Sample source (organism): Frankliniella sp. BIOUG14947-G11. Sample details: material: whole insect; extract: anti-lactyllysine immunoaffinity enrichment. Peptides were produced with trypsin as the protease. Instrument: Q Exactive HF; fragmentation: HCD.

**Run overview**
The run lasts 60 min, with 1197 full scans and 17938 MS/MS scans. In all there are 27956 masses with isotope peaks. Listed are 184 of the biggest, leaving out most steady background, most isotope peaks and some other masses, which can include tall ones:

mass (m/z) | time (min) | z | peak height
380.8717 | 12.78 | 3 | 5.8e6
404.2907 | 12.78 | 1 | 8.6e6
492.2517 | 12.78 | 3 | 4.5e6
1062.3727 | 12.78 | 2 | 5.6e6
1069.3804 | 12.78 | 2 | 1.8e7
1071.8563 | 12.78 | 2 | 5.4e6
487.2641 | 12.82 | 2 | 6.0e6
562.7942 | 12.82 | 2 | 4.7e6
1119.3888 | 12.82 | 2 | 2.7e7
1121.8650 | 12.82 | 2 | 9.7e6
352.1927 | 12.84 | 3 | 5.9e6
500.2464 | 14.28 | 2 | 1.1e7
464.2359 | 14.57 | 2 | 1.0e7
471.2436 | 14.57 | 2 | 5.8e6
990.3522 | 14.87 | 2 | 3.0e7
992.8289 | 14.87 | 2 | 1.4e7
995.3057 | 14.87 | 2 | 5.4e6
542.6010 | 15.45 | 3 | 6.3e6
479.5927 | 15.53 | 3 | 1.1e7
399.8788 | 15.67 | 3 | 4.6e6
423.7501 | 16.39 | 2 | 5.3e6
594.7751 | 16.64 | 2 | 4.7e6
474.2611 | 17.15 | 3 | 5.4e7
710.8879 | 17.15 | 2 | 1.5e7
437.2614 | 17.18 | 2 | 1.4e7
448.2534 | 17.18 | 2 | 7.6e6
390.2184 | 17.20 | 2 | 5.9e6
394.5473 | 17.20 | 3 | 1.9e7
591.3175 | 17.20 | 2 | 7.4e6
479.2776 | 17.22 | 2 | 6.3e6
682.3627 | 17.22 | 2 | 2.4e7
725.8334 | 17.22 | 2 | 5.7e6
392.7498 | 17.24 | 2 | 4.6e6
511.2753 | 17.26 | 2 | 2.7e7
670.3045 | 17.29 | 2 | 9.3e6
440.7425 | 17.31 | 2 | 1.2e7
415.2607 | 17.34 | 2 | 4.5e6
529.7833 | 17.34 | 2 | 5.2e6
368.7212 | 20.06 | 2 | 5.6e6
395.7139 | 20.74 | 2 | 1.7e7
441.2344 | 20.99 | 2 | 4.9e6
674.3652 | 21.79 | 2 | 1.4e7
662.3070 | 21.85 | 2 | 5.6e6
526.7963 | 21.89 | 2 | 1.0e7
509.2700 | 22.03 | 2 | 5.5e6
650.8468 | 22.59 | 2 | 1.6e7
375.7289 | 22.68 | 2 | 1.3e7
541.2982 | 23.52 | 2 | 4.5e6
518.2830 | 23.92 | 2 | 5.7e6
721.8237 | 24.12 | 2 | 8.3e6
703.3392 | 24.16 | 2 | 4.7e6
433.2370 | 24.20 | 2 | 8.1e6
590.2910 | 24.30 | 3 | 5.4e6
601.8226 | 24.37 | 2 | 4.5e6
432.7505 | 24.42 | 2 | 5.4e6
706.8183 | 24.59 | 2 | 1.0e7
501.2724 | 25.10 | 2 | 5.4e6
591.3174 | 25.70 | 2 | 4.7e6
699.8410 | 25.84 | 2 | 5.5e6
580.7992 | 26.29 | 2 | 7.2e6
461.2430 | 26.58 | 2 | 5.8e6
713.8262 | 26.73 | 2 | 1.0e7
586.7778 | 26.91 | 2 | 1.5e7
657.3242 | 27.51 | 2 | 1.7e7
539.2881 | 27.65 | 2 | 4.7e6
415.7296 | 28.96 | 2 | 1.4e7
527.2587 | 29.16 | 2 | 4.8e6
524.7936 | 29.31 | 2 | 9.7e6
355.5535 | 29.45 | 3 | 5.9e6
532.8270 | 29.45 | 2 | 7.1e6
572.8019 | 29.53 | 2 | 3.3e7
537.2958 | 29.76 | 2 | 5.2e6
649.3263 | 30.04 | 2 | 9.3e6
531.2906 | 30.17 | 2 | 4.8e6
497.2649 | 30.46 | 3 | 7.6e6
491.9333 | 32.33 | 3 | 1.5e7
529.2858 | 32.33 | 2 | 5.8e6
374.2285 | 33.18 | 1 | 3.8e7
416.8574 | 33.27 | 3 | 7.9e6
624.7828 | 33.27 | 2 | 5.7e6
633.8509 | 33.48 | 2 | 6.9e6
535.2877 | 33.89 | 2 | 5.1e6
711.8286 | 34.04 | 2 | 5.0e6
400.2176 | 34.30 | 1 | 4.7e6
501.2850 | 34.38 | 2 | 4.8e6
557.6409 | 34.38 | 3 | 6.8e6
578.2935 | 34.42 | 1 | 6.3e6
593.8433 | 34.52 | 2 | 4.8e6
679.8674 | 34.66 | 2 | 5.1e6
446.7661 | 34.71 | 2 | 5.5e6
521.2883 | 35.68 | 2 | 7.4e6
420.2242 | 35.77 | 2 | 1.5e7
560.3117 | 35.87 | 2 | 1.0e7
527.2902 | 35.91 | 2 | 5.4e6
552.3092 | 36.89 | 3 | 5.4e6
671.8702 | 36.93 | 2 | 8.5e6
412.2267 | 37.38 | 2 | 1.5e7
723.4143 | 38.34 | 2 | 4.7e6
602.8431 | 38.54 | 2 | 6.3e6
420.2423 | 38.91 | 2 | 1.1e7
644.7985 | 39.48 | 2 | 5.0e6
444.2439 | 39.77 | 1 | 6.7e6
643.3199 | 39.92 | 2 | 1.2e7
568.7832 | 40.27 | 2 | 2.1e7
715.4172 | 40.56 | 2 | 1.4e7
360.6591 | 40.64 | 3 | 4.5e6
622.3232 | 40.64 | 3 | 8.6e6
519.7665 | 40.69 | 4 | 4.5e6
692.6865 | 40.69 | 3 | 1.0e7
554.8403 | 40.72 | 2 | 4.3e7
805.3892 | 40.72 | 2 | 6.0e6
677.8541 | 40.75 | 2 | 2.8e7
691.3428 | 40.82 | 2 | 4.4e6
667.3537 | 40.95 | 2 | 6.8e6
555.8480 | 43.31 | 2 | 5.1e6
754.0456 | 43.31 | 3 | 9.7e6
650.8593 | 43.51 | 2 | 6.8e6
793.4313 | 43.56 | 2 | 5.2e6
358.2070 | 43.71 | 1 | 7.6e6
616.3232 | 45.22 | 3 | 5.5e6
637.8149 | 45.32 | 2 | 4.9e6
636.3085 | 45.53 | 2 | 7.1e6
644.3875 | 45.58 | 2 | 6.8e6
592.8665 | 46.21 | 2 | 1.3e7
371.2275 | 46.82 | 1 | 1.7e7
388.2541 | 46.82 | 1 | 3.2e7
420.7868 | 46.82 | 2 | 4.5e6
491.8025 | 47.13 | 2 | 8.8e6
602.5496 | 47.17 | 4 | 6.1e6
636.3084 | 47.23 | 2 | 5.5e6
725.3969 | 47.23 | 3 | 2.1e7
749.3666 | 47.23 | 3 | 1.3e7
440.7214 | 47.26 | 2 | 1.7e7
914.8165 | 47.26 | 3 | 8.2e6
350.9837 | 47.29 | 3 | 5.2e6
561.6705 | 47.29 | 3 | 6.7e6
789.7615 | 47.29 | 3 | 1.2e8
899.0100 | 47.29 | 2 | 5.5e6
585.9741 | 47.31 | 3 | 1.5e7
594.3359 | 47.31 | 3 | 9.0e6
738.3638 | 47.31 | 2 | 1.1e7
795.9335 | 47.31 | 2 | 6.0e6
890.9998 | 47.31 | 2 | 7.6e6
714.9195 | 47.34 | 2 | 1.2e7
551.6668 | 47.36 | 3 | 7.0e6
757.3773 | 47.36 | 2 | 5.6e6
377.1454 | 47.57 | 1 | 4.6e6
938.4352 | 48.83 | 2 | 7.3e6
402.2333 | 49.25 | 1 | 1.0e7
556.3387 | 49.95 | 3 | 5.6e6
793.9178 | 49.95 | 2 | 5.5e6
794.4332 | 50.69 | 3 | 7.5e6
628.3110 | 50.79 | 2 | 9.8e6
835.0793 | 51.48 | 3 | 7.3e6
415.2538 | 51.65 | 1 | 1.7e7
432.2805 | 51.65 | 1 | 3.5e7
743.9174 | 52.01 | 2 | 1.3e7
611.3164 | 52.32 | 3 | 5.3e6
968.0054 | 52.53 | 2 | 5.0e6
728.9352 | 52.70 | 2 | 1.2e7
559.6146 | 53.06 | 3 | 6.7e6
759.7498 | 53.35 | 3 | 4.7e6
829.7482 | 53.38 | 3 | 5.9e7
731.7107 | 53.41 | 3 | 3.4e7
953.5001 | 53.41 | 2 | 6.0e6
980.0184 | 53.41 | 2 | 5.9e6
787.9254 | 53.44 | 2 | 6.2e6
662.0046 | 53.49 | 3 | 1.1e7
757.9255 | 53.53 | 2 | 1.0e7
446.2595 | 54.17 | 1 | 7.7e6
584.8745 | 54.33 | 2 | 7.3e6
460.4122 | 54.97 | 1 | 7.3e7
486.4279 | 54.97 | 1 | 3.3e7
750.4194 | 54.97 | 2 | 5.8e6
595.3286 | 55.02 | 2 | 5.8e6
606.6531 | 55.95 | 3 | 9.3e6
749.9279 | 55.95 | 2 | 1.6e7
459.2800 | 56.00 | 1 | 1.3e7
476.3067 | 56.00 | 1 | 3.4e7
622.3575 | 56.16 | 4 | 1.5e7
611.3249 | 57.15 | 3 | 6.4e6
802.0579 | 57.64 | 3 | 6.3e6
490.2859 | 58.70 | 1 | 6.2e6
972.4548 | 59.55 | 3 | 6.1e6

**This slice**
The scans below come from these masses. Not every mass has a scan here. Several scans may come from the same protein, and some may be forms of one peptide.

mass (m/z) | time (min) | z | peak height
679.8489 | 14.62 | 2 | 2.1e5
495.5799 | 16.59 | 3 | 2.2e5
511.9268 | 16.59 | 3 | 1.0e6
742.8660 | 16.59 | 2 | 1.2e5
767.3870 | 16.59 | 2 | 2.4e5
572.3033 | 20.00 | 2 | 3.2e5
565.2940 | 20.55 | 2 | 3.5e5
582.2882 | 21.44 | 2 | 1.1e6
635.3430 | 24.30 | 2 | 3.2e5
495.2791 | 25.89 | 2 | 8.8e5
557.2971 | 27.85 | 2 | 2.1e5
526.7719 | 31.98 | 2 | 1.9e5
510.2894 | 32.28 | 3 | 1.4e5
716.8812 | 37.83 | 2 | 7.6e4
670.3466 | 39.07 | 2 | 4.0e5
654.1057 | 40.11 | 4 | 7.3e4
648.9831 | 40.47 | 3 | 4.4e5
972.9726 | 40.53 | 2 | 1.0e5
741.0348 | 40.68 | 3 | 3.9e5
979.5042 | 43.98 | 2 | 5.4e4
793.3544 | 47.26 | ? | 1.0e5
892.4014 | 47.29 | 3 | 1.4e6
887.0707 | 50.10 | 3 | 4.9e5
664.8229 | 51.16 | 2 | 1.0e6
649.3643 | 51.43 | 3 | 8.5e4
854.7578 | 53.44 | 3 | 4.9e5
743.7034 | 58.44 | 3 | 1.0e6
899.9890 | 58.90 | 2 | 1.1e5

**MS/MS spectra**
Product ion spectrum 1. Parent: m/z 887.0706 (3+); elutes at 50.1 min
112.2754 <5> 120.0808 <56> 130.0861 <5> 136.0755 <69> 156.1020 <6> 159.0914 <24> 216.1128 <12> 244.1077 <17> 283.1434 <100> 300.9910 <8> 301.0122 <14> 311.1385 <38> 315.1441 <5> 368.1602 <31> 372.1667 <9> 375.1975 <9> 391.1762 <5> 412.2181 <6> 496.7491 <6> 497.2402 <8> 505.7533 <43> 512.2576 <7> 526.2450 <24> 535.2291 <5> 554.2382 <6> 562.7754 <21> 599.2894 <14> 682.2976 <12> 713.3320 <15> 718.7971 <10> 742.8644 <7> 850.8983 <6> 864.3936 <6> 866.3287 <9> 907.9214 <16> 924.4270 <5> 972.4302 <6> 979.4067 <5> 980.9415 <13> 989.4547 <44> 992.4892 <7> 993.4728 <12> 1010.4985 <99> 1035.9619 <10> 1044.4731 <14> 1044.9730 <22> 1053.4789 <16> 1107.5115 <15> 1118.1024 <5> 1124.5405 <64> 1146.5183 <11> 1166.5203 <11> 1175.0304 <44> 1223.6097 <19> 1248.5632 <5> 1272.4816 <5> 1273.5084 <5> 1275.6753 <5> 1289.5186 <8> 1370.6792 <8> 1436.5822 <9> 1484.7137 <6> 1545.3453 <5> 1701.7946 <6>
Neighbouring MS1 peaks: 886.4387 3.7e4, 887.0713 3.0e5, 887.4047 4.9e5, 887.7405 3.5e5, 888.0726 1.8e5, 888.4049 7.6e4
Matched peaks: {"y3": 375.20, "y4": 512.26, "y5": 599.29, "y6": 713.33, "y8": 1010.50, "y8(2+)": 505.75, "y9": 1124.54, "y9(2+)": 562.78, "y10": 1223.61, "y11": 1370.68, "y12": 1484.71, "y12(2+)": 742.86, "y14(2+)": 850.90, "y15(2+)": 907.92, "y16(2+)": 989.45, "y17(2+)": 1053.48, "y18(2+)": 1146.52, "y19(2+)": 1175.03, "y20(2+)": 1248.56, "b2": 311.14, "b3": 368.16, "b4": 554.24, "b5": 682.30, "b10": 1289.52, "b11": 1436.58, "y1-NH3": 130.09, "y8-H2O": 992.49, "y8-NH3": 993.47, "y8-H2O(2+)": 496.75, "y8-NH3(2+)": 497.24, "y9-NH3": 1107.51, "y16-NH3(2+)": 980.94, "y17-H2O(2+)": 1044.47, "y17-NH3(2+)": 1044.97, "y19-NH3(2+)": 1166.52, "b10-NH3": 1272.48, "a2": 283.14, "a4": 526.25, "GW-CO internal": 216.11, "GW internal": 244.11, "WQ internal": 315.14, "GWQ internal": 372.17, "FGW internal": 391.18, "NPK(+72.02) internal": 412.22, "GWQY internal": 535.23, "F immonium": 120.08, "Y immonium": 136.08, "W immonium": 159.09}
Leading candidate: YFGWQYNSENFVNPK(+72.02)NSHNNK
Probability correct: 85%
Source protein: Vitellogenin-1 (LOC113202497, A0A6J1RUH2, Frankliniella occidentalis)

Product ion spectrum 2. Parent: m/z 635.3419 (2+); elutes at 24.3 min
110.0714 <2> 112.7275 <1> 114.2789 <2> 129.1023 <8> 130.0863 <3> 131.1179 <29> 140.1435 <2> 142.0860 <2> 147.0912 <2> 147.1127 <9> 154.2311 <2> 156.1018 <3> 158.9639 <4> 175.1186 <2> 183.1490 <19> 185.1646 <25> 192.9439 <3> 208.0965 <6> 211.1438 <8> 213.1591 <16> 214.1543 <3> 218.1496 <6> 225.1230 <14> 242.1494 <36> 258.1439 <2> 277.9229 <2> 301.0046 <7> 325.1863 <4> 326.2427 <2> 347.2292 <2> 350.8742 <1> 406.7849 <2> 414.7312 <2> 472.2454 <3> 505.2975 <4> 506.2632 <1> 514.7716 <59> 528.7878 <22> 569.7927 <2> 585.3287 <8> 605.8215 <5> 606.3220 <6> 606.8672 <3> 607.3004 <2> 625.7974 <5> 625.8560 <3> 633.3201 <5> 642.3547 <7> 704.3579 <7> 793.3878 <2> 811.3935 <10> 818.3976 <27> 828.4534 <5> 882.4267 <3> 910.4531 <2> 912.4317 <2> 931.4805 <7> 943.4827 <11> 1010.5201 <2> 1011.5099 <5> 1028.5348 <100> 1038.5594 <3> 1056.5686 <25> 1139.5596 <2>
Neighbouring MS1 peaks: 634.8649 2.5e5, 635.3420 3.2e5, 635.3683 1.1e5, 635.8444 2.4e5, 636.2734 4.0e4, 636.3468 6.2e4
Matched peaks: {"y1": 147.11, "y2": 218.15, "y5": 633.32, "y6": 704.36, "y7": 818.40, "y8": 931.48, "y9": 1028.53, "y9(2+)": 514.77, "b2": 242.15, "y1-H2O": 129.10, "y1-NH3": 130.09, "y9-H2O": 1010.52, "y9-NH3": 1011.51, "y9-NH3(2+)": 506.26, "y10-NH3": 1139.56, "y10-H2O(2+)": 569.79, "b2-NH3": 225.12, "a2": 214.15, "PI-CO internal": 183.15, "PI internal": 211.14, "PIN internal": 325.19}
Leading candidate: LQPINANK(+58.01)DAK
Probability correct: 70%
Source protein: Vitellogenin-1 (LOC113202497, A0A6J1RUH2, Frankliniella occidentalis), if the peptide is right

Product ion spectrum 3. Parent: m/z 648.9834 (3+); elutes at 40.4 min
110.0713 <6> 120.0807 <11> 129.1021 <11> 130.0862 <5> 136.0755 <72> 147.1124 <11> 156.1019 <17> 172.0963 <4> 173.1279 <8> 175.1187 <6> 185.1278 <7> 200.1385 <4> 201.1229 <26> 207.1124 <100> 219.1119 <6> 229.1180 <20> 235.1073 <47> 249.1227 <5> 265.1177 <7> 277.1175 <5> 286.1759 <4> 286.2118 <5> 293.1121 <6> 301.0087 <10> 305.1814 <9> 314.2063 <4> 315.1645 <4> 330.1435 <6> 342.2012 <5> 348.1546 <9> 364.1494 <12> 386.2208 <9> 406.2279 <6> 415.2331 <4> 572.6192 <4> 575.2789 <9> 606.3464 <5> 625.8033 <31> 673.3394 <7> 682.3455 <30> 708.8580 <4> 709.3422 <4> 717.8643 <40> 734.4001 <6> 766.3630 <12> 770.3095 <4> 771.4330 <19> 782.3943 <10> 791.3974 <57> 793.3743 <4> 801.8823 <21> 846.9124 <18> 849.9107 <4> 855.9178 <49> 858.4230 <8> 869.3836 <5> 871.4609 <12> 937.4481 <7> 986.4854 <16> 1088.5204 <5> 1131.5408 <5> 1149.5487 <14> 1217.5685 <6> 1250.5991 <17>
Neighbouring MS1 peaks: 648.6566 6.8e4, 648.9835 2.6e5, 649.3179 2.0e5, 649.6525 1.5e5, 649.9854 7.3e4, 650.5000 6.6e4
Matched peaks: {"y1": 147.11, "y3": 305.18, "y4": 406.23, "y5": 606.35, "y6": 734.40, "y7": 871.46, "y8": 986.49, "y9": 1149.55, "y9(2+)": 575.28, "y10": 1250.60, "y10(2+)": 625.80, "y11(2+)": 682.35, "y12(2+)": 717.86, "y13(2+)": 791.40, "y14(2+)": 855.92, "y15(2+)": 937.45, "b2": 235.11, "b3": 364.15, "y1-H2O": 129.10, "y1-NH3": 130.09, "y2-H2O": 200.14, "y2-NH3": 201.12, "y9-H2O": 1131.54, "y11-H2O(2+)": 673.34, "y12-H2O(2+)": 708.86, "y13-H2O(2+)": 782.39, "y14-H2O(2+)": 846.91, "a2": 207.11, "AL internal": 185.13, "FA internal": 219.11, "EF-CO internal": 249.12, "TY internal": 265.12, "EF internal": 277.12, "ALT internal": 286.18, "YE internal": 293.11, "EFA-H2O internal": 330.14, "EFA internal": 348.15, "H immonium": 110.07, "F immonium": 120.08, "Y immonium": 136.08}
Leading candidate: AYEFALTYDHQK(+72.02)TSAK
Probability correct: 90%
Source protein: Vitellogenin-1 (LOC113202497, A0A6J1RUH2, Frankliniella occidentalis)

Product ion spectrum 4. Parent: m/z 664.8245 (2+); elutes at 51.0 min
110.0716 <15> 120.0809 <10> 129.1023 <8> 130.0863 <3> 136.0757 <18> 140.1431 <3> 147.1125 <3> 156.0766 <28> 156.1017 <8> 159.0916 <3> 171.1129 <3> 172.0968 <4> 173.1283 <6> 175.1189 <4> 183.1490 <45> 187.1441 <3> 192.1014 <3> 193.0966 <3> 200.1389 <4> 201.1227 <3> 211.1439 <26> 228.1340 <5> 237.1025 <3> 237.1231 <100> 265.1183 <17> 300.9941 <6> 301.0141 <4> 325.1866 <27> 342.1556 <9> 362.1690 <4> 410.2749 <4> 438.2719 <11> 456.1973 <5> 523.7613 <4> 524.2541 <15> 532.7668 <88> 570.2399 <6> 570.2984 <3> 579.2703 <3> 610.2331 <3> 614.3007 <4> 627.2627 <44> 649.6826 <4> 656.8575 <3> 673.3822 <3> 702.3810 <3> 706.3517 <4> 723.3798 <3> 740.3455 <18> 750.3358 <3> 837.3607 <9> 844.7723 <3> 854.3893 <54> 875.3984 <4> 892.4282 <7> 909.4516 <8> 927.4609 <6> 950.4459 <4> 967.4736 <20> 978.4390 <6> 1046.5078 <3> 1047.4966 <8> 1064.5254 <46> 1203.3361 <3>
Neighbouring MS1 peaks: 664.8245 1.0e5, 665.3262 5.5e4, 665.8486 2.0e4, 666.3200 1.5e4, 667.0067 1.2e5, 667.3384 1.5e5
Matched peaks: {"y1": 156.08, "y2": 342.16, "y3": 456.20, "y4": 570.24, "y5": 627.26, "y6": 740.35, "y7": 854.39, "y8": 967.47, "y9": 1064.53, "y9(2+)": 532.77, "y10(2+)": 614.30, "b2": 265.12, "b3": 362.17, "b6": 702.38, "y5-NH3": 610.23, "y7-NH3": 837.36, "y8-NH3": 950.45, "y9-NH3": 1047.50, "y9-NH3(2+)": 524.25, "a2": 237.12, "LG internal": 171.11, "PL-CO internal": 183.15, "LN-CO internal": 200.14, "PL internal": 211.14, "LN internal": 228.13, "PLN internal": 325.19, "PLNL internal": 438.27, "H immonium": 110.07, "Y immonium": 136.08, "W immonium": 159.09}
Leading candidate: TYPLNLGNNWH
Probability correct: 99%
Source protein: Vitellogenin-1 (LOC113202497, A0A6J1RUH2, Frankliniella occidentalis)

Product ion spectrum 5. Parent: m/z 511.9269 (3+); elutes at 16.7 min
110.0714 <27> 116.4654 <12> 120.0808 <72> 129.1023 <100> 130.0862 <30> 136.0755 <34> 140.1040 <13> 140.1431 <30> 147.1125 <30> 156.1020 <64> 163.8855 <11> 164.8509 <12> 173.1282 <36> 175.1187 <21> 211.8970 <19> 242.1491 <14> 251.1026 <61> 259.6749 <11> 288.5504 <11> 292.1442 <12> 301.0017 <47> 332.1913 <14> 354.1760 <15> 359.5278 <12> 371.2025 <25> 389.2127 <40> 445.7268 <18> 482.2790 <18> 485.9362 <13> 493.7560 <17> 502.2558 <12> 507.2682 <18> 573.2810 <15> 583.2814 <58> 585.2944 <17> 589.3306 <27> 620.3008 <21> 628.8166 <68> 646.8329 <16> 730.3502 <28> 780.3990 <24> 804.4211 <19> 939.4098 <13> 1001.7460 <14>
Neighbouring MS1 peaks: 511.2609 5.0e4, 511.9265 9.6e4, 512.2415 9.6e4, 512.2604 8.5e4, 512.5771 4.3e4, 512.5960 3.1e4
Matched peaks: {"y1": 147.11, "y3": 332.19, "y4": 389.21, "y5": 589.33, "y7": 804.42, "b4": 371.20, "b6": 583.28, "b6(2+)": 292.14, "b7": 730.35, "b10(2+)": 573.28, "y1-H2O": 129.10, "y1-NH3": 130.09, "b3-H2O(2+)": 120.08, "b4-NH3": 354.18}
Leading candidate: KGANPDFSQK(+72.02)GANK
Probability correct: 90%
Source protein: Vitellogenin-1 (LOC113202497, A0A6J1RUH2, Frankliniella occidentalis)

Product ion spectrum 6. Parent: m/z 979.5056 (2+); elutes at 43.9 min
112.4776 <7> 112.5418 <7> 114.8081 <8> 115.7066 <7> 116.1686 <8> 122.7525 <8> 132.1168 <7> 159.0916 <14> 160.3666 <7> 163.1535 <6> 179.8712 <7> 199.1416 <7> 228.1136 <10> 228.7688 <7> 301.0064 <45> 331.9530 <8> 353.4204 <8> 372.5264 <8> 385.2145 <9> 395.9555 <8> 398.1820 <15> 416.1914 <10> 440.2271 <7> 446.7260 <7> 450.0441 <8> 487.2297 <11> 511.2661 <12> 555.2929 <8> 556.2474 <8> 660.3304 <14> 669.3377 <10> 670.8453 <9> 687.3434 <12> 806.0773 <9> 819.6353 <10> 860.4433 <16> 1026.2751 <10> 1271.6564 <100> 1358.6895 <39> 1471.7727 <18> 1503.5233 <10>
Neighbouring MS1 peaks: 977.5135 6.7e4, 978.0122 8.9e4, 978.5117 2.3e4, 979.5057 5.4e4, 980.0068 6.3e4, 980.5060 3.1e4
Matched peaks: {"y5": 660.33, "y6": 860.44, "y11": 1271.66, "y12": 1358.69, "y13": 1471.77, "b4": 416.19, "b5": 487.23, "b7": 687.34, "y12-H2O(2+)": 670.85, "b4-H2O": 398.18, "b7-H2O": 669.34, "W immonium": 159.09}
Leading candidate: AASWALSPSGAVK(+72.02)EQQQK
Probability correct: 40%
Source protein: Vitellogenin-1 (LOC113202497, A0A6J1RUH2, Frankliniella occidentalis), if the peptide is right

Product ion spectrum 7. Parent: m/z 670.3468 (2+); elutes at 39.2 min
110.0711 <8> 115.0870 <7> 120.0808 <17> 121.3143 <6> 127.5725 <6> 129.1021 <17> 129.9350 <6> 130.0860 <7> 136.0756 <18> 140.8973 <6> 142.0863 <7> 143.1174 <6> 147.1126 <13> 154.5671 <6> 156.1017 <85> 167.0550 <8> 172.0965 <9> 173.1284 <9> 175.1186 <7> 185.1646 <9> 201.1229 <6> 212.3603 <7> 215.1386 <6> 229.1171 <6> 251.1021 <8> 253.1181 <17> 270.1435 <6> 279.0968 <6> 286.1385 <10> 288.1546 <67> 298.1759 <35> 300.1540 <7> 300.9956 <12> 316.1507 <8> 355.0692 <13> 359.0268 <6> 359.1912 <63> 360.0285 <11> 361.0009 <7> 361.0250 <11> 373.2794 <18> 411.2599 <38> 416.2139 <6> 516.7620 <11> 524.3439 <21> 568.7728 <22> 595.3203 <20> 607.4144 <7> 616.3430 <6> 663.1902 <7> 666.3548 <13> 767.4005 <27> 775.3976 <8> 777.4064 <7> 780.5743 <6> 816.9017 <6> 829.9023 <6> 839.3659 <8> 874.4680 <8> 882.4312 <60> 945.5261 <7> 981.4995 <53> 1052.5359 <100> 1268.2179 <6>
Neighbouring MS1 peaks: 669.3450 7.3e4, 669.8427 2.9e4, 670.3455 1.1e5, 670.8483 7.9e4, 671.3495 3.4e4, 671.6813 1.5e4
Matched peaks: {"y1": 175.12, "y5": 595.32, "y6": 666.35, "y7": 767.40, "y8": 882.43, "y9": 981.50, "y10": 1052.54, "b2": 288.15, "b3": 359.19, "b2-H2O": 270.14, "AVD internal": 286.14, "VDT internal": 316.15, "F immonium": 120.08}
Leading candidate: SK(+72.02)AVDTAFSSVR
Probability correct: 90%
Source protein: Cuticle protein LPCP-23-like (LOC113213463, A0A6J1T5W8, Frankliniella occidentalis)

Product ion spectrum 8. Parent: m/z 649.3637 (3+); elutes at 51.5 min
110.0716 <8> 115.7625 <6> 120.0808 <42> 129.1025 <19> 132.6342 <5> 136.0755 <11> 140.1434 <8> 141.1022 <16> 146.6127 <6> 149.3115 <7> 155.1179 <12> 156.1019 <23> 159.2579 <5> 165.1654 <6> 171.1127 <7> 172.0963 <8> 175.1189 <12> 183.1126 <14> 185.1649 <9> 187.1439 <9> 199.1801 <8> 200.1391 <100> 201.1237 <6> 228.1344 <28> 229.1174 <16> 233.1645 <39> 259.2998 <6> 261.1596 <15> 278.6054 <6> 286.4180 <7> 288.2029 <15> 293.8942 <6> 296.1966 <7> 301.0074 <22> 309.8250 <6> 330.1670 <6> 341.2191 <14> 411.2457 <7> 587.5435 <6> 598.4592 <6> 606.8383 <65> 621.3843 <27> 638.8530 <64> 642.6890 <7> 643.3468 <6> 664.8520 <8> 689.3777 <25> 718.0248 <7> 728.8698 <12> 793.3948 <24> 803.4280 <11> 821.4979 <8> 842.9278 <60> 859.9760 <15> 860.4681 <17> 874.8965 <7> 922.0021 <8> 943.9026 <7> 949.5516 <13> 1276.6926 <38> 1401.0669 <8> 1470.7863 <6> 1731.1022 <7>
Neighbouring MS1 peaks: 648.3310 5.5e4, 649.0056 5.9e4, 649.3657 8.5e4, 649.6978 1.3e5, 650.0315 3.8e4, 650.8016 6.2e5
Matched peaks: {"y1": 175.12, "y3": 411.25, "y5": 621.38, "y6": 821.50, "y7": 949.55, "y10": 1276.69, "y10(2+)": 638.85, "y11(2+)": 689.38, "y13(2+)": 803.43, "y14(2+)": 859.98, "b2": 228.13, "b3": 341.22, "a2": 200.14, "DLT internal": 330.17, "H immonium": 110.07}
Leading candidate: NILDLTPTEQK(+72.02)PIHVR
Probability correct: 90%
Source protein: Vitellogenin-1 (LOC113202497, A0A6J1RUH2, Frankliniella occidentalis)

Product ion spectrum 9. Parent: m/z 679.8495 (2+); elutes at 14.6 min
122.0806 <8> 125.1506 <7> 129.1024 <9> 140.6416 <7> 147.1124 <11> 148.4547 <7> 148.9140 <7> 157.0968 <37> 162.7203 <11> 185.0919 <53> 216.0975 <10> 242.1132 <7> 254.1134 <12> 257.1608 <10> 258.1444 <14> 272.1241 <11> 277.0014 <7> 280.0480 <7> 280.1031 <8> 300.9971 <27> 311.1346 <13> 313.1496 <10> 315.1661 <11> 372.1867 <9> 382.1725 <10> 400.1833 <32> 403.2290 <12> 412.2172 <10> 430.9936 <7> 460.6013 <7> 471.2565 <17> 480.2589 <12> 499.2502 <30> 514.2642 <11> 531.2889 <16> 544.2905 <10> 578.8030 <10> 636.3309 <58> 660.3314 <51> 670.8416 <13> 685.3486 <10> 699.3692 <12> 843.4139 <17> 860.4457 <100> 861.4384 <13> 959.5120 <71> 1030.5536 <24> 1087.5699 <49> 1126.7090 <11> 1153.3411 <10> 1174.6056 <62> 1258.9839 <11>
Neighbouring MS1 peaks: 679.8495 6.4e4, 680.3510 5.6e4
Matched peaks: {"y1": 147.11, "y3": 403.23, "y4": 531.29, "y5": 660.33, "y6": 860.45, "y7": 959.51, "y7(2+)": 480.26, "y8": 1030.55, "y9": 1087.57, "y9(2+)": 544.29, "y10": 1174.61, "y11(2+)": 636.33, "b2": 185.09, "b3": 272.12, "b5": 400.18, "b6": 499.25, "b7": 699.37, "y1-H2O": 129.10, "y2-H2O": 257.16, "y2-NH3": 258.14, "y4-NH3": 514.26, "y6-NH3": 843.41, "y7-H2O(2+)": 471.26, "y10-H2O(2+)": 578.80, "b3-H2O": 254.11, "b4-H2O": 311.13, "b5-H2O": 382.17, "a2": 157.10, "a5": 372.19, "parent-H2O(2+)": 670.84, "SGA internal": 216.10, "PSG internal": 242.11, "PSGA internal": 313.15, "SGAV internal": 315.17, "PSGAV internal": 412.22}
Leading candidate: SPSGAVK(+72.02)EQQQK
Probability correct: 90%
Source protein: Vitellogenin-1 (LOC113202497, A0A6J1RUH2, Frankliniella occidentalis)

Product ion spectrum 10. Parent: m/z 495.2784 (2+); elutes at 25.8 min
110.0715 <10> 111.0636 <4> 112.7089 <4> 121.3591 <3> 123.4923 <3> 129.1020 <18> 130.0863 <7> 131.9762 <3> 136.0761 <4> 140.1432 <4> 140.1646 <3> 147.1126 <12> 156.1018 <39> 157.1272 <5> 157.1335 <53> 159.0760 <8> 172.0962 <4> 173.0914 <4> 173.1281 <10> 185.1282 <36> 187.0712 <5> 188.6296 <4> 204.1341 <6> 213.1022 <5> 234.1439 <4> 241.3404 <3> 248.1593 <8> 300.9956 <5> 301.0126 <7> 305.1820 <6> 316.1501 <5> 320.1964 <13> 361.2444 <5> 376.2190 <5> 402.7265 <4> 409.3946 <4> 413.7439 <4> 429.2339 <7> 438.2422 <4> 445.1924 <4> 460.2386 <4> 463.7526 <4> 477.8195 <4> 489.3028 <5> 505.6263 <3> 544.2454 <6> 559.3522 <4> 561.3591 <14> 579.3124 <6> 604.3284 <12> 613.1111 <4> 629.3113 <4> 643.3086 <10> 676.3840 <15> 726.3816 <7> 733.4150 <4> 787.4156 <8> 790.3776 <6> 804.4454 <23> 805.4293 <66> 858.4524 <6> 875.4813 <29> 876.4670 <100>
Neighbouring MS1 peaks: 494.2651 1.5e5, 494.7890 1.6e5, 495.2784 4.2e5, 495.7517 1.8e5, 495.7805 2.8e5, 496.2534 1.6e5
Matched peaks: {"y1": 147.11, "y2": 248.16, "y3": 361.24, "y4": 561.36, "y5": 676.38, "y6": 805.43, "y7": 876.47, "b2": 185.13, "b5": 629.31, "y1-H2O": 129.10, "y1-NH3": 130.09, "y6-H2O": 787.42, "y7-H2O": 858.45, "a2": 157.13, "DK(+72.02) internal": 316.15, "DK(+72.02)L internal": 429.23, "EDK(+72.02) internal": 445.19}
Leading candidate: IAEDK(+72.02)LTK
Probability correct: 90%
Source protein: Cytochrome P450 6k1-like (LOC113203675, A0A6J1S686, Frankliniella occidentalis)

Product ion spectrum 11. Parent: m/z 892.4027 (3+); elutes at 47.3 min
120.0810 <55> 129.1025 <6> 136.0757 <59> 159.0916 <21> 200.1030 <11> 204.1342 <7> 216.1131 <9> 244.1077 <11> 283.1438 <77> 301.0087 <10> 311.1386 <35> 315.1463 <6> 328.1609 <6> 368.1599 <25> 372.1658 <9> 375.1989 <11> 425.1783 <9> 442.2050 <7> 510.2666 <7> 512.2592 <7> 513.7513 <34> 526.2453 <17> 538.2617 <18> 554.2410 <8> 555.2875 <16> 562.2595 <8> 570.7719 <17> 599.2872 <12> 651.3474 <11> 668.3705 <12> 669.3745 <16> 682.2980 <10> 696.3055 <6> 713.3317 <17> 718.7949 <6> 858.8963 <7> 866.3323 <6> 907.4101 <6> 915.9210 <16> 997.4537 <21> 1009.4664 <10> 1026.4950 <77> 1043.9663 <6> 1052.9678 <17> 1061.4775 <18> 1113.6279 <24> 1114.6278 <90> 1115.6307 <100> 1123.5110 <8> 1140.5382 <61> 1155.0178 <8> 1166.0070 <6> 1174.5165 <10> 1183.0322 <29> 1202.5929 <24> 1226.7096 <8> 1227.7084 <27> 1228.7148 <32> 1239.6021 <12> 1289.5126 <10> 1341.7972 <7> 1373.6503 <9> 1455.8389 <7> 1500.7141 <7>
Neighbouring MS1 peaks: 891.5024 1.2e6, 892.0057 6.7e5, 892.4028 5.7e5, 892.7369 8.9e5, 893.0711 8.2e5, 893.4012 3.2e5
Matched peaks: {"y3": 375.20, "y4": 512.26, "y5": 599.29, "y6": 713.33, "b2": 311.14, "b3": 368.16, "b4": 554.24, "b5": 682.30, "b10": 1289.51, "y1-H2O": 129.10, "y6-NH3": 696.31, "a2": 283.14, "a4": 526.25, "GWQ internal": 372.17, "F immonium": 120.08, "Y immonium": 136.08, "W immonium": 159.09}
Leading candidate: YFGWQYNSENFVN(+0.98)PK(+86.04)NSHNNK picked at isotope +1
Probability correct: 20%
Alternative assignments: YFGWQYNSEN(+0.98)FVNPK(+86.04)NSHNNK picked at isotope +1 (prob. 10%); YFGWQYN(+0.98)SENFVNPK(+86.04)NSHNNK picked at isotope +1 (prob. 5%)
Source protein: Vitellogenin-1 (LOC113202497, A0A6J1RUH2, Frankliniella occidentalis), if the peptide is right

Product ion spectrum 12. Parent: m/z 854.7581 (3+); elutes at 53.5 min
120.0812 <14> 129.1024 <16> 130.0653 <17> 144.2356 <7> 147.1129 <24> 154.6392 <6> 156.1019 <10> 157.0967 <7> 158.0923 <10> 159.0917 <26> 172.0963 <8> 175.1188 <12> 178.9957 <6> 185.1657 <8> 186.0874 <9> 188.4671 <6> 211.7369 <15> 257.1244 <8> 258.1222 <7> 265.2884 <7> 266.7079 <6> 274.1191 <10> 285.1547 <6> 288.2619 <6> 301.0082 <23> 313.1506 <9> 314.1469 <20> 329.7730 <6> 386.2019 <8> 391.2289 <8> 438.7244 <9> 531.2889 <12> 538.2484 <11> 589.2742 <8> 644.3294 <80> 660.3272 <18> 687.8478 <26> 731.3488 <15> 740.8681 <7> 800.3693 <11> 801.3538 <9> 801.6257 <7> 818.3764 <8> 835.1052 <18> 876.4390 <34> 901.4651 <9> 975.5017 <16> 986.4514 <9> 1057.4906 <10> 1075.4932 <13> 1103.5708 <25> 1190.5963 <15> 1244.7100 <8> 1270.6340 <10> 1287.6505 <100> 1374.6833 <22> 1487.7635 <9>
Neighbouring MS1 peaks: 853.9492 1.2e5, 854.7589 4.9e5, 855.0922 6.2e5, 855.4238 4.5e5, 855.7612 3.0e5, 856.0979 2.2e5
Matched peaks: {"y1": 147.11, "y4": 531.29, "y5": 660.33, "b2": 186.09, "b3": 314.15, "b5": 589.27, "b7": 731.35, "b8": 818.38, "b10": 1075.49, "y1-H2O": 129.10, "y3-NH3": 386.20, "b8-H2O": 800.37, "b8-NH3": 801.35, "b9-H2O": 986.45, "b10-H2O": 1057.49, "a2": 158.09, "PSGA internal": 313.15, "F immonium": 120.08, "W immonium": 159.09}
Leading candidate: NAQQFAASWALSPSGAVK(+86.04)EQQQK picked at isotope +2
Probability correct: 40%
Source protein: Vitellogenin-1 (LOC113202497, A0A6J1RUH2, Frankliniella occidentalis), if the peptide is right

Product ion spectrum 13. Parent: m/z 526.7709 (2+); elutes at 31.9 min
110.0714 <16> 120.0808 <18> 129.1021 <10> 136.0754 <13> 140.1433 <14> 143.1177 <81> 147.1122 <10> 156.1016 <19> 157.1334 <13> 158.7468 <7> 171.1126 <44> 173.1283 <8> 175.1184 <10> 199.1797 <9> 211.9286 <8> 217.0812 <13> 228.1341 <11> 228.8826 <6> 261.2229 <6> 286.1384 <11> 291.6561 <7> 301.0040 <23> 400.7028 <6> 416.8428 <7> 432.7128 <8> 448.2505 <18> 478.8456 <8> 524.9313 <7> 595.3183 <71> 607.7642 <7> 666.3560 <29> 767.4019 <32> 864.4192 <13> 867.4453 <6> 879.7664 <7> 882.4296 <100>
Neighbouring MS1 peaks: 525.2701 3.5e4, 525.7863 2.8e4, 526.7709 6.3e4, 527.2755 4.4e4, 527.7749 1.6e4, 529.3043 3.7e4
Compared with scan 7, the neutral mass is about 287.15 Da lighter. Shared peaks include scan 7's y1, y5, y6, y7 and y8.
Matched peaks: {"y1": 175.12, "y4": 448.25, "y5": 595.32, "y6": 666.36, "y7": 767.40, "y8": 882.43, "b2": 171.11, "b3": 286.14, "y8-H2O": 864.42, "y8-H2O(2+)": 432.71, "a2": 143.12, "DT internal": 217.08, "F immonium": 120.08}
Leading candidate: AVDTAFSSVR
Probability correct: 99%
Source protein: Cuticle protein LPCP-23-like (LOC113213463, A0A6J1T5W8, Frankliniella occidentalis)

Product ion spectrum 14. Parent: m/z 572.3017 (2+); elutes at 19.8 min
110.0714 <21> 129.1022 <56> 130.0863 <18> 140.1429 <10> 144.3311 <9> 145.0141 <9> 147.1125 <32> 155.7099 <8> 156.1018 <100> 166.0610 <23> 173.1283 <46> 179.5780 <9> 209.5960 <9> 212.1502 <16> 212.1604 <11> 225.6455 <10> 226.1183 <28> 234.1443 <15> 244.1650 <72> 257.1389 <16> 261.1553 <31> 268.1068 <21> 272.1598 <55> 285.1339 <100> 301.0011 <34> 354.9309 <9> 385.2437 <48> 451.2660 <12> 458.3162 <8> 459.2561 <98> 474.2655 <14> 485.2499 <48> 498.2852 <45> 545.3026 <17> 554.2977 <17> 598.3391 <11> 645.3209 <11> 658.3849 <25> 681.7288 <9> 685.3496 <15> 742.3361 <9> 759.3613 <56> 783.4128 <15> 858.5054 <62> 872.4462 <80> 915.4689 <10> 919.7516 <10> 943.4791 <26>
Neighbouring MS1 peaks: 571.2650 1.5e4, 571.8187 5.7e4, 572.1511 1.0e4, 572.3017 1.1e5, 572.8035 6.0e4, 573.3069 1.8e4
Matched peaks: {"y1": 147.11, "y2": 234.14, "y4": 459.26, "y6": 645.32, "y7": 759.36, "y8": 872.45, "y9": 943.48, "b2": 272.16, "b3": 385.24, "b6": 685.35, "y1-H2O": 129.10, "y1-NH3": 130.09, "y7-NH3": 742.34, "a1": 173.13, "a2": 244.17, "PQ internal": 226.12}
Leading candidate: K(+72.02)ALNADPQSK
Probability correct: 90%
Source protein: Vitellogenin-1 (LOC113202497, A0A6J1RUH2, Frankliniella occidentalis)

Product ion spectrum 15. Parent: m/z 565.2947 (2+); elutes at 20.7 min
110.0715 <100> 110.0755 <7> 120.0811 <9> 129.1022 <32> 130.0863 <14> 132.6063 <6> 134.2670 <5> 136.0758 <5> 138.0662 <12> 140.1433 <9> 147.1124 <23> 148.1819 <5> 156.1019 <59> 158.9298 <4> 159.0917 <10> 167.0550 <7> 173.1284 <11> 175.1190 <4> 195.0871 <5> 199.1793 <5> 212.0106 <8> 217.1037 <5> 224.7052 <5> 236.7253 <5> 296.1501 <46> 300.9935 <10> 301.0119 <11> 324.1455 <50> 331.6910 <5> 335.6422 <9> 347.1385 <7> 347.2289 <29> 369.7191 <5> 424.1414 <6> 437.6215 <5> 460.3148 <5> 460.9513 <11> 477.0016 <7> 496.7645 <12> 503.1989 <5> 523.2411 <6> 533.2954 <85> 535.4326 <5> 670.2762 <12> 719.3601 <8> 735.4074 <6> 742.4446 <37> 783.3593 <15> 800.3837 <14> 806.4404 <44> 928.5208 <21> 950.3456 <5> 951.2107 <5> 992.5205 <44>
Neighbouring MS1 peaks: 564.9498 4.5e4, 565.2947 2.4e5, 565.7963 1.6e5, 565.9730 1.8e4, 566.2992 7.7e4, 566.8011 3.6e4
Matched peaks: {"y1": 147.11, "y2": 347.23, "y3": 460.31, "y5": 735.41, "y6": 806.44, "y7": 992.52, "y7(2+)": 496.76, "b2": 324.15, "b4": 523.24, "b5": 670.28, "b5(2+)": 335.64, "b6": 783.36, "y1-H2O": 129.10, "y1-NH3": 130.09, "y6-CH4SO": 742.44, "y7-CH4SO": 928.52, "b6-CH4SO": 719.36, "a2": 296.15, "parent-CH4SO(2+)": 533.30, "AQM(+15.99) internal": 347.14, "H immonium": 110.07, "W immonium": 159.09}
Leading candidate: HWAQM(+15.99)IK(+72.02)K
Probability correct: 90%
Source protein: Vitellogenin-1 (LOC113202497, A0A6J1RUH2, Frankliniella occidentalis)

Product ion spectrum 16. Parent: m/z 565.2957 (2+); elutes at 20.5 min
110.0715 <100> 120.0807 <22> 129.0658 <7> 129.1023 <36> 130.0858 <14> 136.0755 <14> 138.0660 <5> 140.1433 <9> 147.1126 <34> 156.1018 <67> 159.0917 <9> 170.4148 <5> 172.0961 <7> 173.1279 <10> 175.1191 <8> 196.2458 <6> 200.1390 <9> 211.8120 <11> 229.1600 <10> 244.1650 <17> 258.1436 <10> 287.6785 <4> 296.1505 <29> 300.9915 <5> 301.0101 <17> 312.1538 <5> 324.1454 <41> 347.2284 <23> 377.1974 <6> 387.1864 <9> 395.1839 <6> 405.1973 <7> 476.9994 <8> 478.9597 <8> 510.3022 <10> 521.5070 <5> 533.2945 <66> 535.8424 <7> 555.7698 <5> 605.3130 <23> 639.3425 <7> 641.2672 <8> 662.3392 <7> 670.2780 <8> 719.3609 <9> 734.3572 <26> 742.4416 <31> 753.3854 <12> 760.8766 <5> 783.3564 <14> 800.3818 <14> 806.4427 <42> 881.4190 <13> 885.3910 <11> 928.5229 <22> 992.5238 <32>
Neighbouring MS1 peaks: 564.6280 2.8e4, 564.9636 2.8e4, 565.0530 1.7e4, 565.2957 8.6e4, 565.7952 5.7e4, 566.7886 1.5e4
Same precursor as scan 15 and at about the same time. Recurring here: that scan's b2, b5, b6, y1, y2, y6 and y7.
Matched peaks: {"y1": 147.11, "y2": 347.23, "y6": 806.44, "y7": 992.52, "b2": 324.15, "b3": 395.18, "b5": 670.28, "b6": 783.36, "y1-H2O": 129.10, "y1-NH3": 130.09, "y6-CH4SO": 742.44, "y7-CH4SO": 928.52, "b6-CH4SO": 719.36, "a2": 296.15, "parent-CH4SO(2+)": 533.29, "H immonium": 110.07, "W immonium": 159.09}
Leading candidate: HWAQM(+15.99)IK(+72.02)K
Probability correct: 90%
Source protein: Vitellogenin-1 (LOC113202497, A0A6J1RUH2, Frankliniella occidentalis)

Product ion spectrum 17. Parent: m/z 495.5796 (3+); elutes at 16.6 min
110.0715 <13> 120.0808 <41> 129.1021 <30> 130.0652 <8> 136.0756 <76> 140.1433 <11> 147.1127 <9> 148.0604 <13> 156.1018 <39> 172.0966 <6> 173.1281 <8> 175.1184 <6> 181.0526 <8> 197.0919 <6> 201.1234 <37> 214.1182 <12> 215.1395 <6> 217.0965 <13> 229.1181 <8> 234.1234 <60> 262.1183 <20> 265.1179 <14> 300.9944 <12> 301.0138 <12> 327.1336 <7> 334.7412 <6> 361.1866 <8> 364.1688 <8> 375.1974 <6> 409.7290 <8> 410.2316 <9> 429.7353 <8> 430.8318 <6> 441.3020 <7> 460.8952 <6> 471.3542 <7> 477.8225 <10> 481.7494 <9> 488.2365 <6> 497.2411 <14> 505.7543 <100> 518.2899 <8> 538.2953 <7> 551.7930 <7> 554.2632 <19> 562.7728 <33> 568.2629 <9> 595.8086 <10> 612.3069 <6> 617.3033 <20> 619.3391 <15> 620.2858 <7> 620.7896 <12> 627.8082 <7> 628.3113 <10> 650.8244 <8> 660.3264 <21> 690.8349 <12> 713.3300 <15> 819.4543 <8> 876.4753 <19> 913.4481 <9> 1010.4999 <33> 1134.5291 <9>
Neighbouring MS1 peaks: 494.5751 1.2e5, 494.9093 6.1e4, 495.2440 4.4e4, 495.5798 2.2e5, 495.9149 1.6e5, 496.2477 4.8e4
Compared with scan 1, the neutral mass is about 1174.47 Da lighter. The peaks in common include scan 1's y3, y6, y8, y8(2+) and y9(2+).
Matched peaks: {"y1": 147.11, "y3": 375.20, "y6": 713.33, "y7": 913.45, "y8": 1010.50, "y8(2+)": 505.75, "y9(2+)": 562.77, "y10(2+)": 612.31, "b2": 262.12, "b3": 361.19, "y1-H2O": 129.10, "y8-NH3(2+)": 497.24, "a2": 234.12, "H immonium": 110.07, "F immonium": 120.08}
Leading candidate: NFVNPK(+72.02)NSHNNK
Probability correct: 90%
Source protein: Vitellogenin-1 (LOC113202497, A0A6J1RUH2, Frankliniella occidentalis)

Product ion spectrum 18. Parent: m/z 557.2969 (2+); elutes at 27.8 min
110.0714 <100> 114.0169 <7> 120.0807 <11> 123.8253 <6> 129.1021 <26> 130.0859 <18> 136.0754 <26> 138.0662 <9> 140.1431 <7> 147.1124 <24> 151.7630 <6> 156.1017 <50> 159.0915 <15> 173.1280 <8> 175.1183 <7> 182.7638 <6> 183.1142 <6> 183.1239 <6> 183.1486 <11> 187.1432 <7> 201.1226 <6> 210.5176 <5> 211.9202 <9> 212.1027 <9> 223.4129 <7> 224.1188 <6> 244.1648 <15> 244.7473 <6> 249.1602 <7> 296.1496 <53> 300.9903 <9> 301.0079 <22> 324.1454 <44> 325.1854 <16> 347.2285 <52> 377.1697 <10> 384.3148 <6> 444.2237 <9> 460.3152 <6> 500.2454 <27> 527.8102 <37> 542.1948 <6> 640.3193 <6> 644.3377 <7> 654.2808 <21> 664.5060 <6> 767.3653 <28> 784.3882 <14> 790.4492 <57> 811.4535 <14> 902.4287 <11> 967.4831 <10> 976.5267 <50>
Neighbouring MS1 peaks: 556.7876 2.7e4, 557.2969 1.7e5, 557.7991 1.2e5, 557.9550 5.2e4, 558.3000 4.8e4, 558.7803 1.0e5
Compared with scan 15, this peptide measures about 16.00 Da lighter. Shared peaks include that scan's b2, y1, y2 and y3. Shifted by that mass: scan 15's b5 to 654.28, b6 to 767.37, y6 to 790.45, y7 to 976.53.
Matched peaks: {"y1": 147.11, "y2": 347.23, "y3": 460.32, "y6": 790.45, "y7": 976.53, "b2": 324.15, "b5": 654.28, "b6": 767.37, "b7": 967.48, "y1-H2O": 129.10, "y1-NH3": 130.09, "b3-H2O": 377.17, "a2": 296.15, "AQMI internal": 444.22, "H immonium": 110.07, "W immonium": 159.09}
Leading candidate: HWAQMIK(+72.02)K
Probability correct: 90%
Source protein: Vitellogenin-1 (LOC113202497, A0A6J1RUH2, Frankliniella occidentalis)

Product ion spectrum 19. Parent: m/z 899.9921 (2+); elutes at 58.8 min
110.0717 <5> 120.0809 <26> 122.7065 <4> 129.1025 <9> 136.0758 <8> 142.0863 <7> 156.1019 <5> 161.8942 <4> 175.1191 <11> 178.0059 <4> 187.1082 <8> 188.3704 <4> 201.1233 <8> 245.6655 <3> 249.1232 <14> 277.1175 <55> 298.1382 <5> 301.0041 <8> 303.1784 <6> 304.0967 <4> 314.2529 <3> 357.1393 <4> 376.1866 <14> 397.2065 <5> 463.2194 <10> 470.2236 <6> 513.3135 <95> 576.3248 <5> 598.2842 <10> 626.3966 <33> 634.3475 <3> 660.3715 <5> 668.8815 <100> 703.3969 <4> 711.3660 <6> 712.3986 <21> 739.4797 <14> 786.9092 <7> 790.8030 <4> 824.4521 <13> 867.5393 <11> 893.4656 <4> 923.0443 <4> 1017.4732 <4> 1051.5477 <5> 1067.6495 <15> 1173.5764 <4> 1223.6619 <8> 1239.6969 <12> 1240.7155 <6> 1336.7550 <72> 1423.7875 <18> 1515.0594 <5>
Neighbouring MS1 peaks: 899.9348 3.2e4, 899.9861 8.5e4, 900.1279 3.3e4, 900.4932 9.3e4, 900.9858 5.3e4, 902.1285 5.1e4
Matched peaks: {"y1": 175.12, "y2": 303.18, "y4": 513.31, "y5": 626.40, "y8": 1067.65, "y10": 1239.70, "y11": 1336.76, "y11(2+)": 668.88, "y12": 1423.79, "y12(2+)": 712.40, "b2": 277.12, "b3": 376.19, "b4": 463.22, "b10": 1173.58, "y11-NH3(2+)": 660.37, "y12-H2O(2+)": 703.40, "a2": 249.12, "VS internal": 187.11, "SPGD internal": 357.14, "PGDK(+86.04)QV internal": 711.37, "F immonium": 120.08}
Leading candidate: FEVSPGDK(+86.04)QVLPLQR
Probability correct: 90%
Source protein: Cytochrome P450 6k1-like (LOC113203675, A0A6J1S686, Frankliniella occidentalis)

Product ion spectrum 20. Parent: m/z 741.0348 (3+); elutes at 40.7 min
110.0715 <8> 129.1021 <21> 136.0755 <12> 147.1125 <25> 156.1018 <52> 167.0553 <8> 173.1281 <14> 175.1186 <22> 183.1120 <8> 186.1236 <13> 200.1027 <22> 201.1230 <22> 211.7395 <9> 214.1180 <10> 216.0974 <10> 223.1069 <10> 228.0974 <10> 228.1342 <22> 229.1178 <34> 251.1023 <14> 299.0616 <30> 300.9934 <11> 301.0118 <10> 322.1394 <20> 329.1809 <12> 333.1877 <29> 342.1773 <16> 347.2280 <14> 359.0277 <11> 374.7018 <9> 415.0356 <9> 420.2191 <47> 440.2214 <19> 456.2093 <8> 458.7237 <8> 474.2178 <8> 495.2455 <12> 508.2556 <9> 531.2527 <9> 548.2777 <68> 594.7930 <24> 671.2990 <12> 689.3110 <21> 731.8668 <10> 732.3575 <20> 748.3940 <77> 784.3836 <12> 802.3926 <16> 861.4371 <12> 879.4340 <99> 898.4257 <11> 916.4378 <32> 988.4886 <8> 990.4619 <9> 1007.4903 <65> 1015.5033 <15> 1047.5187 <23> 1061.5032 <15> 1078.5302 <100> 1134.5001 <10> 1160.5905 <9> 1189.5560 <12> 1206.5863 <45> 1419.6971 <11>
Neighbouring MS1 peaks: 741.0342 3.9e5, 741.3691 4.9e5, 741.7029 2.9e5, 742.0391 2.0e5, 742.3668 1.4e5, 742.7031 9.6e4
Matched peaks: {"y1": 175.12, "y3": 333.19, "y4": 420.22, "y5": 548.28, "y6": 748.39, "y6(2+)": 374.70, "y7": 879.43, "y7(2+)": 440.22, "y8": 1007.49, "y9": 1078.53, "y10": 1206.59, "y12": 1419.70, "b2": 229.12, "b5": 474.22, "b7": 689.31, "b8": 802.39, "b9": 916.44, "b10": 1015.50, "y5-NH3": 531.25, "y8-NH3": 990.46, "y8-H2O(2+)": 495.25, "y9-NH3": 1061.50, "y10-NH3": 1189.56, "y10-H2O(2+)": 594.79, "b5-H2O": 456.21, "b7-H2O": 671.30, "b8-H2O": 784.38, "b9-H2O": 898.43, "a2": 201.12, "NV-CO internal": 186.12, "QA internal": 200.10, "NV internal": 214.12, "SQ internal": 216.10, "IN internal": 228.13, "K(+72.02)Q internal": 329.18, "NVQ internal": 342.18}
Leading candidate: LDSSASQINVQAQMK(+72.02)QSSAR
Probability correct: 90%
Source protein: Vitellogenin-1 (LOC113202497, A0A6J1RUH2, Frankliniella occidentalis)

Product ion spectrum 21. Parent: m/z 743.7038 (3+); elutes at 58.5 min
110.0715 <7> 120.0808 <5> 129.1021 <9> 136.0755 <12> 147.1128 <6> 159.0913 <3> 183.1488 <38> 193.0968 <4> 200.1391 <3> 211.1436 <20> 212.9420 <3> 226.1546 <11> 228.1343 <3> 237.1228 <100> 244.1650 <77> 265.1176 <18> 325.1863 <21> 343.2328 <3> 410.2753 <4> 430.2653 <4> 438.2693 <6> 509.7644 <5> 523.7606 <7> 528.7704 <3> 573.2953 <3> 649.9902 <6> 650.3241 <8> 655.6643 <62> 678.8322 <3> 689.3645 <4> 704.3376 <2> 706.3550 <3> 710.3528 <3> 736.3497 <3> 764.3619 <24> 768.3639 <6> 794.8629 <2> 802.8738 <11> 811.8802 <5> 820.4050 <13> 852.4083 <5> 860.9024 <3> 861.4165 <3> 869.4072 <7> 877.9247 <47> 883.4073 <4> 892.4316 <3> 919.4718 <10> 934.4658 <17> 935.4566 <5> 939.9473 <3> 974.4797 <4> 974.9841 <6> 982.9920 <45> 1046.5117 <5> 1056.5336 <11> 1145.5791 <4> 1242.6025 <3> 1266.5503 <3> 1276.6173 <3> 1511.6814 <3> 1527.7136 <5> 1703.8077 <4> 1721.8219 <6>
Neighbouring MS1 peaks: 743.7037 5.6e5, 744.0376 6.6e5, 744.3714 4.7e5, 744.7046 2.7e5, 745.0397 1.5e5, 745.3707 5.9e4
Relative to scan 4, the neutral mass is about 900.46 Da heavier. The peaks in common include that scan's b2. Moved by the same mass, divided by the ion's charge: that scan's y1 to 1056.53 (y9 here), y2 to 1242.60 (y10 here), y5 to 1527.71 (y13 here), y9(2+) to 982.99 (y17(2+) here).
Matched peaks: {"y1": 147.11, "y2": 244.17, "y3": 343.23, "y6": 689.36, "y7": 820.41, "y8": 919.47, "y9": 1056.53, "y9(2+)": 528.77, "y10": 1242.60, "y11(2+)": 678.83, "y13": 1527.71, "y13(2+)": 764.36, "y15(2+)": 877.92, "y16(2+)": 934.47, "y17(2+)": 982.99, "y17(3+)": 655.66, "b2": 265.12, "y1-H2O": 129.10, "y2-H2O": 226.15, "y15-NH3(2+)": 869.41, "y17-NH3(2+)": 974.48, "a2": 237.12, "PL-CO internal": 183.15, "LN-CO internal": 200.14, "PL internal": 211.14, "LN internal": 228.13, "PLN internal": 325.19, "PLNL internal": 438.27, "H immonium": 110.07, "Y immonium": 136.08, "W immonium": 159.09, "y17-NH3(2+) M+1": 974.98}
Leading candidate: TYPLNLGNNWHVMM(+15.99)QAVPK
Probability correct: 55%
Alternative assignments: TYPLNLGNNWHVMMQSVPK (prob. 35%)

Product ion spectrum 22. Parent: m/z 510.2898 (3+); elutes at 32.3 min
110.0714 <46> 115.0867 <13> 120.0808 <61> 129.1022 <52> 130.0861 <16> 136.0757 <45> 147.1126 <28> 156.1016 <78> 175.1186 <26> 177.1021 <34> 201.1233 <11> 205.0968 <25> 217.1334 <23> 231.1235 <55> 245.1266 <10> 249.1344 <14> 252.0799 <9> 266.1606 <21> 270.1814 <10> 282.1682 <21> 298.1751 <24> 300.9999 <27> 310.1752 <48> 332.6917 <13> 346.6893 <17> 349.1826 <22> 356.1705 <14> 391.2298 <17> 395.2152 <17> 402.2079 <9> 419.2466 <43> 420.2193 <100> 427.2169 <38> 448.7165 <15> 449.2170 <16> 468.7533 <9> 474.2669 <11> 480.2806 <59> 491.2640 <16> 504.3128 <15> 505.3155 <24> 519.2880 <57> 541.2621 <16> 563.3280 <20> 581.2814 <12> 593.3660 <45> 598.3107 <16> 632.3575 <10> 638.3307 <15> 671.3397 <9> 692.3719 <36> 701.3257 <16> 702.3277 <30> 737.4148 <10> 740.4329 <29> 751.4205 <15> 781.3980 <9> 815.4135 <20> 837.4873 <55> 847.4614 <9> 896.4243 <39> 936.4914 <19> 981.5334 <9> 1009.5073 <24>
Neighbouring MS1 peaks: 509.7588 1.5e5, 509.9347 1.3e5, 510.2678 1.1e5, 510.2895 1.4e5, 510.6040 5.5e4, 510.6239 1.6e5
Matched peaks: {"y1": 147.11, "y2": 310.18, "y4": 480.28, "y5": 593.37, "y6": 740.43, "y7": 837.49, "y7(2+)": 419.25, "y10(2+)": 632.36, "b2": 266.16, "b4": 563.33, "b4(2+)": 282.17, "b5": 692.37, "b5(2+)": 346.69, "b6(2+)": 395.22, "b7": 936.49, "b7(2+)": 468.75, "y1-H2O": 129.10, "y1-NH3": 130.09, "b2-NH3": 249.13, "PK(+72.02)E internal": 427.22, "PK(+72.02)EPF internal": 671.34, "H immonium": 110.07, "F immonium": 120.08, "Y immonium": 136.08}
Leading candidate: KHPK(+72.02)EPFIGIYK
Probability correct: 90%
Source protein: Cytochrome P450 6k1-like (LOC113203675, A0A6J1S686, Frankliniella occidentalis)

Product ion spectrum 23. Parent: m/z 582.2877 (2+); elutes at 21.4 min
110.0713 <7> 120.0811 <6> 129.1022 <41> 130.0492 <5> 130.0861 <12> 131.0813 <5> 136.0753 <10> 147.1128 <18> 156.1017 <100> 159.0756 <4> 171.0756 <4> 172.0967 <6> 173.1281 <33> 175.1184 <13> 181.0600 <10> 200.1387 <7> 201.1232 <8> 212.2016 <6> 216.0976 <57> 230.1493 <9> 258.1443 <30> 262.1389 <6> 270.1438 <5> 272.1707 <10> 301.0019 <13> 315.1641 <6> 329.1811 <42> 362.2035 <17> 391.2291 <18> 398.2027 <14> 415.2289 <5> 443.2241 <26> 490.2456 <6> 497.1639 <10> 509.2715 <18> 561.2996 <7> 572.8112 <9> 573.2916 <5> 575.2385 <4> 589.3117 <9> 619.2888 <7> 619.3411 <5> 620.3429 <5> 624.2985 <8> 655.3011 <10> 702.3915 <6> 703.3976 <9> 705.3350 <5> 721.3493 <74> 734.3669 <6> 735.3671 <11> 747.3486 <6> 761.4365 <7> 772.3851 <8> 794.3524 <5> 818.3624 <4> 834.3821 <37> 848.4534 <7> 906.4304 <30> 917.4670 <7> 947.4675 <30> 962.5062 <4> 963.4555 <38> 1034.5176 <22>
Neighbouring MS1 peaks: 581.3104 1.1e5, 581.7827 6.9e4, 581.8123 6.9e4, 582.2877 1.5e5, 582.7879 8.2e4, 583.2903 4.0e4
Matched peaks: {"y1": 147.11, "y3": 362.20, "y4": 509.27, "y5": 624.30, "y6": 721.35, "y8": 906.43, "y9": 963.46, "b2": 258.14, "b3": 329.18, "b4": 443.22, "b6": 655.30, "y1-H2O": 129.10, "y1-NH3": 130.09, "y7-NH3": 818.36, "a1": 173.13, "a2": 230.15, "a4": 415.23, "F immonium": 120.08}
Leading candidate: K(+72.02)GANPDFSQK
Probability correct: 90%
Source protein: Vitellogenin-1 (LOC113202497, A0A6J1RUH2, Frankliniella occidentalis)

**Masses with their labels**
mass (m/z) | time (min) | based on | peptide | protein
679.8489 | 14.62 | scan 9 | SPSGAVK(+72.02)EQQQK | Vitellogenin-1 (A0A6J1RUH2)
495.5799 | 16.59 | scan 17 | NFVNPK(+72.02)NSHNNK | Vitellogenin-1 (A0A6J1RUH2)
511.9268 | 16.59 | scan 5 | KGANPDFSQK(+72.02)GANK | Vitellogenin-1 (A0A6J1RUH2)
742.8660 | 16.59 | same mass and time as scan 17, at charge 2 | NFVNPK(+72.02)NSHNNK | Vitellogenin-1 (A0A6J1RUH2)
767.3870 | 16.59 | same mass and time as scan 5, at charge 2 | KGANPDFSQK(+72.02)GANK | Vitellogenin-1 (A0A6J1RUH2)
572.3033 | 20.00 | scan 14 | K(+72.02)ALNADPQSK | Vitellogenin-1 (A0A6J1RUH2)
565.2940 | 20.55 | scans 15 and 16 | HWAQM(+15.99)IK(+72.02)K | Vitellogenin-1 (A0A6J1RUH2)
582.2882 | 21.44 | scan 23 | K(+72.02)GANPDFSQK | Vitellogenin-1 (A0A6J1RUH2)
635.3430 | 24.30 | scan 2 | LQPINANK(+58.01)DAK (uncertain) | Vitellogenin-1 (A0A6J1RUH2), if the peptide is right
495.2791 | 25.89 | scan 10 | IAEDK(+72.02)LTK | Cytochrome P450 6k1-like (A0A6J1S686)
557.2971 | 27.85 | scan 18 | HWAQMIK(+72.02)K | Vitellogenin-1 (A0A6J1RUH2)
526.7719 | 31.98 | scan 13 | AVDTAFSSVR | Cuticle protein LPCP-23-like (A0A6J1T5W8)
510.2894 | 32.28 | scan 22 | KHPK(+72.02)EPFIGIYK | Cytochrome P450 6k1-like (A0A6J1S686)
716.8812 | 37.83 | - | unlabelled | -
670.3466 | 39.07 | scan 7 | SK(+72.02)AVDTAFSSVR | Cuticle protein LPCP-23-like (A0A6J1T5W8)
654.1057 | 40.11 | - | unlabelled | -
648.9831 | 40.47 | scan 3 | AYEFALTYDHQK(+72.02)TSAK | Vitellogenin-1 (A0A6J1RUH2)
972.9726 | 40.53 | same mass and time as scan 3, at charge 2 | AYEFALTYDHQK(+72.02)TSAK | Vitellogenin-1 (A0A6J1RUH2)
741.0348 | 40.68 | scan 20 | LDSSASQINVQAQMK(+72.02)QSSAR | Vitellogenin-1 (A0A6J1RUH2)
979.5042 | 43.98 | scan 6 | AASWALSPSGAVK(+72.02)EQQQK (only a guess) | Vitellogenin-1 (A0A6J1RUH2), if the peptide is right
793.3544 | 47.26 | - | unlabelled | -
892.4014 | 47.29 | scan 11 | YFGWQYNSENFVN(+0.98)PK(+86.04)NSHNNK picked at isotope +1 (only a guess) | Vitellogenin-1 (A0A6J1RUH2), if the peptide is right
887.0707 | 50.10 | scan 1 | YFGWQYNSENFVNPK(+72.02)NSHNNK | Vitellogenin-1 (A0A6J1RUH2)
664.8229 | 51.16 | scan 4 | TYPLNLGNNWH | Vitellogenin-1 (A0A6J1RUH2)
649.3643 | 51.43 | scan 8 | NILDLTPTEQK(+72.02)PIHVR | Vitellogenin-1 (A0A6J1RUH2)
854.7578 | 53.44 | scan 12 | NAQQFAASWALSPSGAVK(+86.04)EQQQK picked at isotope +2 (only a guess) | Vitellogenin-1 (A0A6J1RUH2), if the peptide is right
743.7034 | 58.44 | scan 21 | TYPLNLGNNWHVMM(+15.99)QAVPK (uncertain) | -
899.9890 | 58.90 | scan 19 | FEVSPGDK(+86.04)QVLPLQR | Cytochrome P450 6k1-like (A0A6J1S686)

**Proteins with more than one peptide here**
- Scans 1, 3, 4, 5, 8, 9, 14, 15, 16, 17, 18, 20 and 23: 11 peptides of Vitellogenin-1 (LOC113202497, A0A6J1RUH2, Frankliniella occidentalis). These scans cover residues 1246-1261, 1319-1334, 1487-1496, 1507-1526, 1592-1612, 1690-1700, 1866-1877 and 1982-2002 of its 2014 residues. Scans 2, 6, 11 and 12 may belong here too.
- Scans 7 and 13: 2 peptides of Cuticle protein LPCP-23-like (LOC113213463, A0A6J1T5W8, Frankliniella occidentalis). These scans cover residues 58-69 of its 171 residues.
- Scans 10, 19 and 22: 3 peptides of Cytochrome P450 6k1-like (LOC113203675, A0A6J1S686, Frankliniella occidentalis). These scans cover residues 66-77, 286-293 and 467-481 of its 502 residues.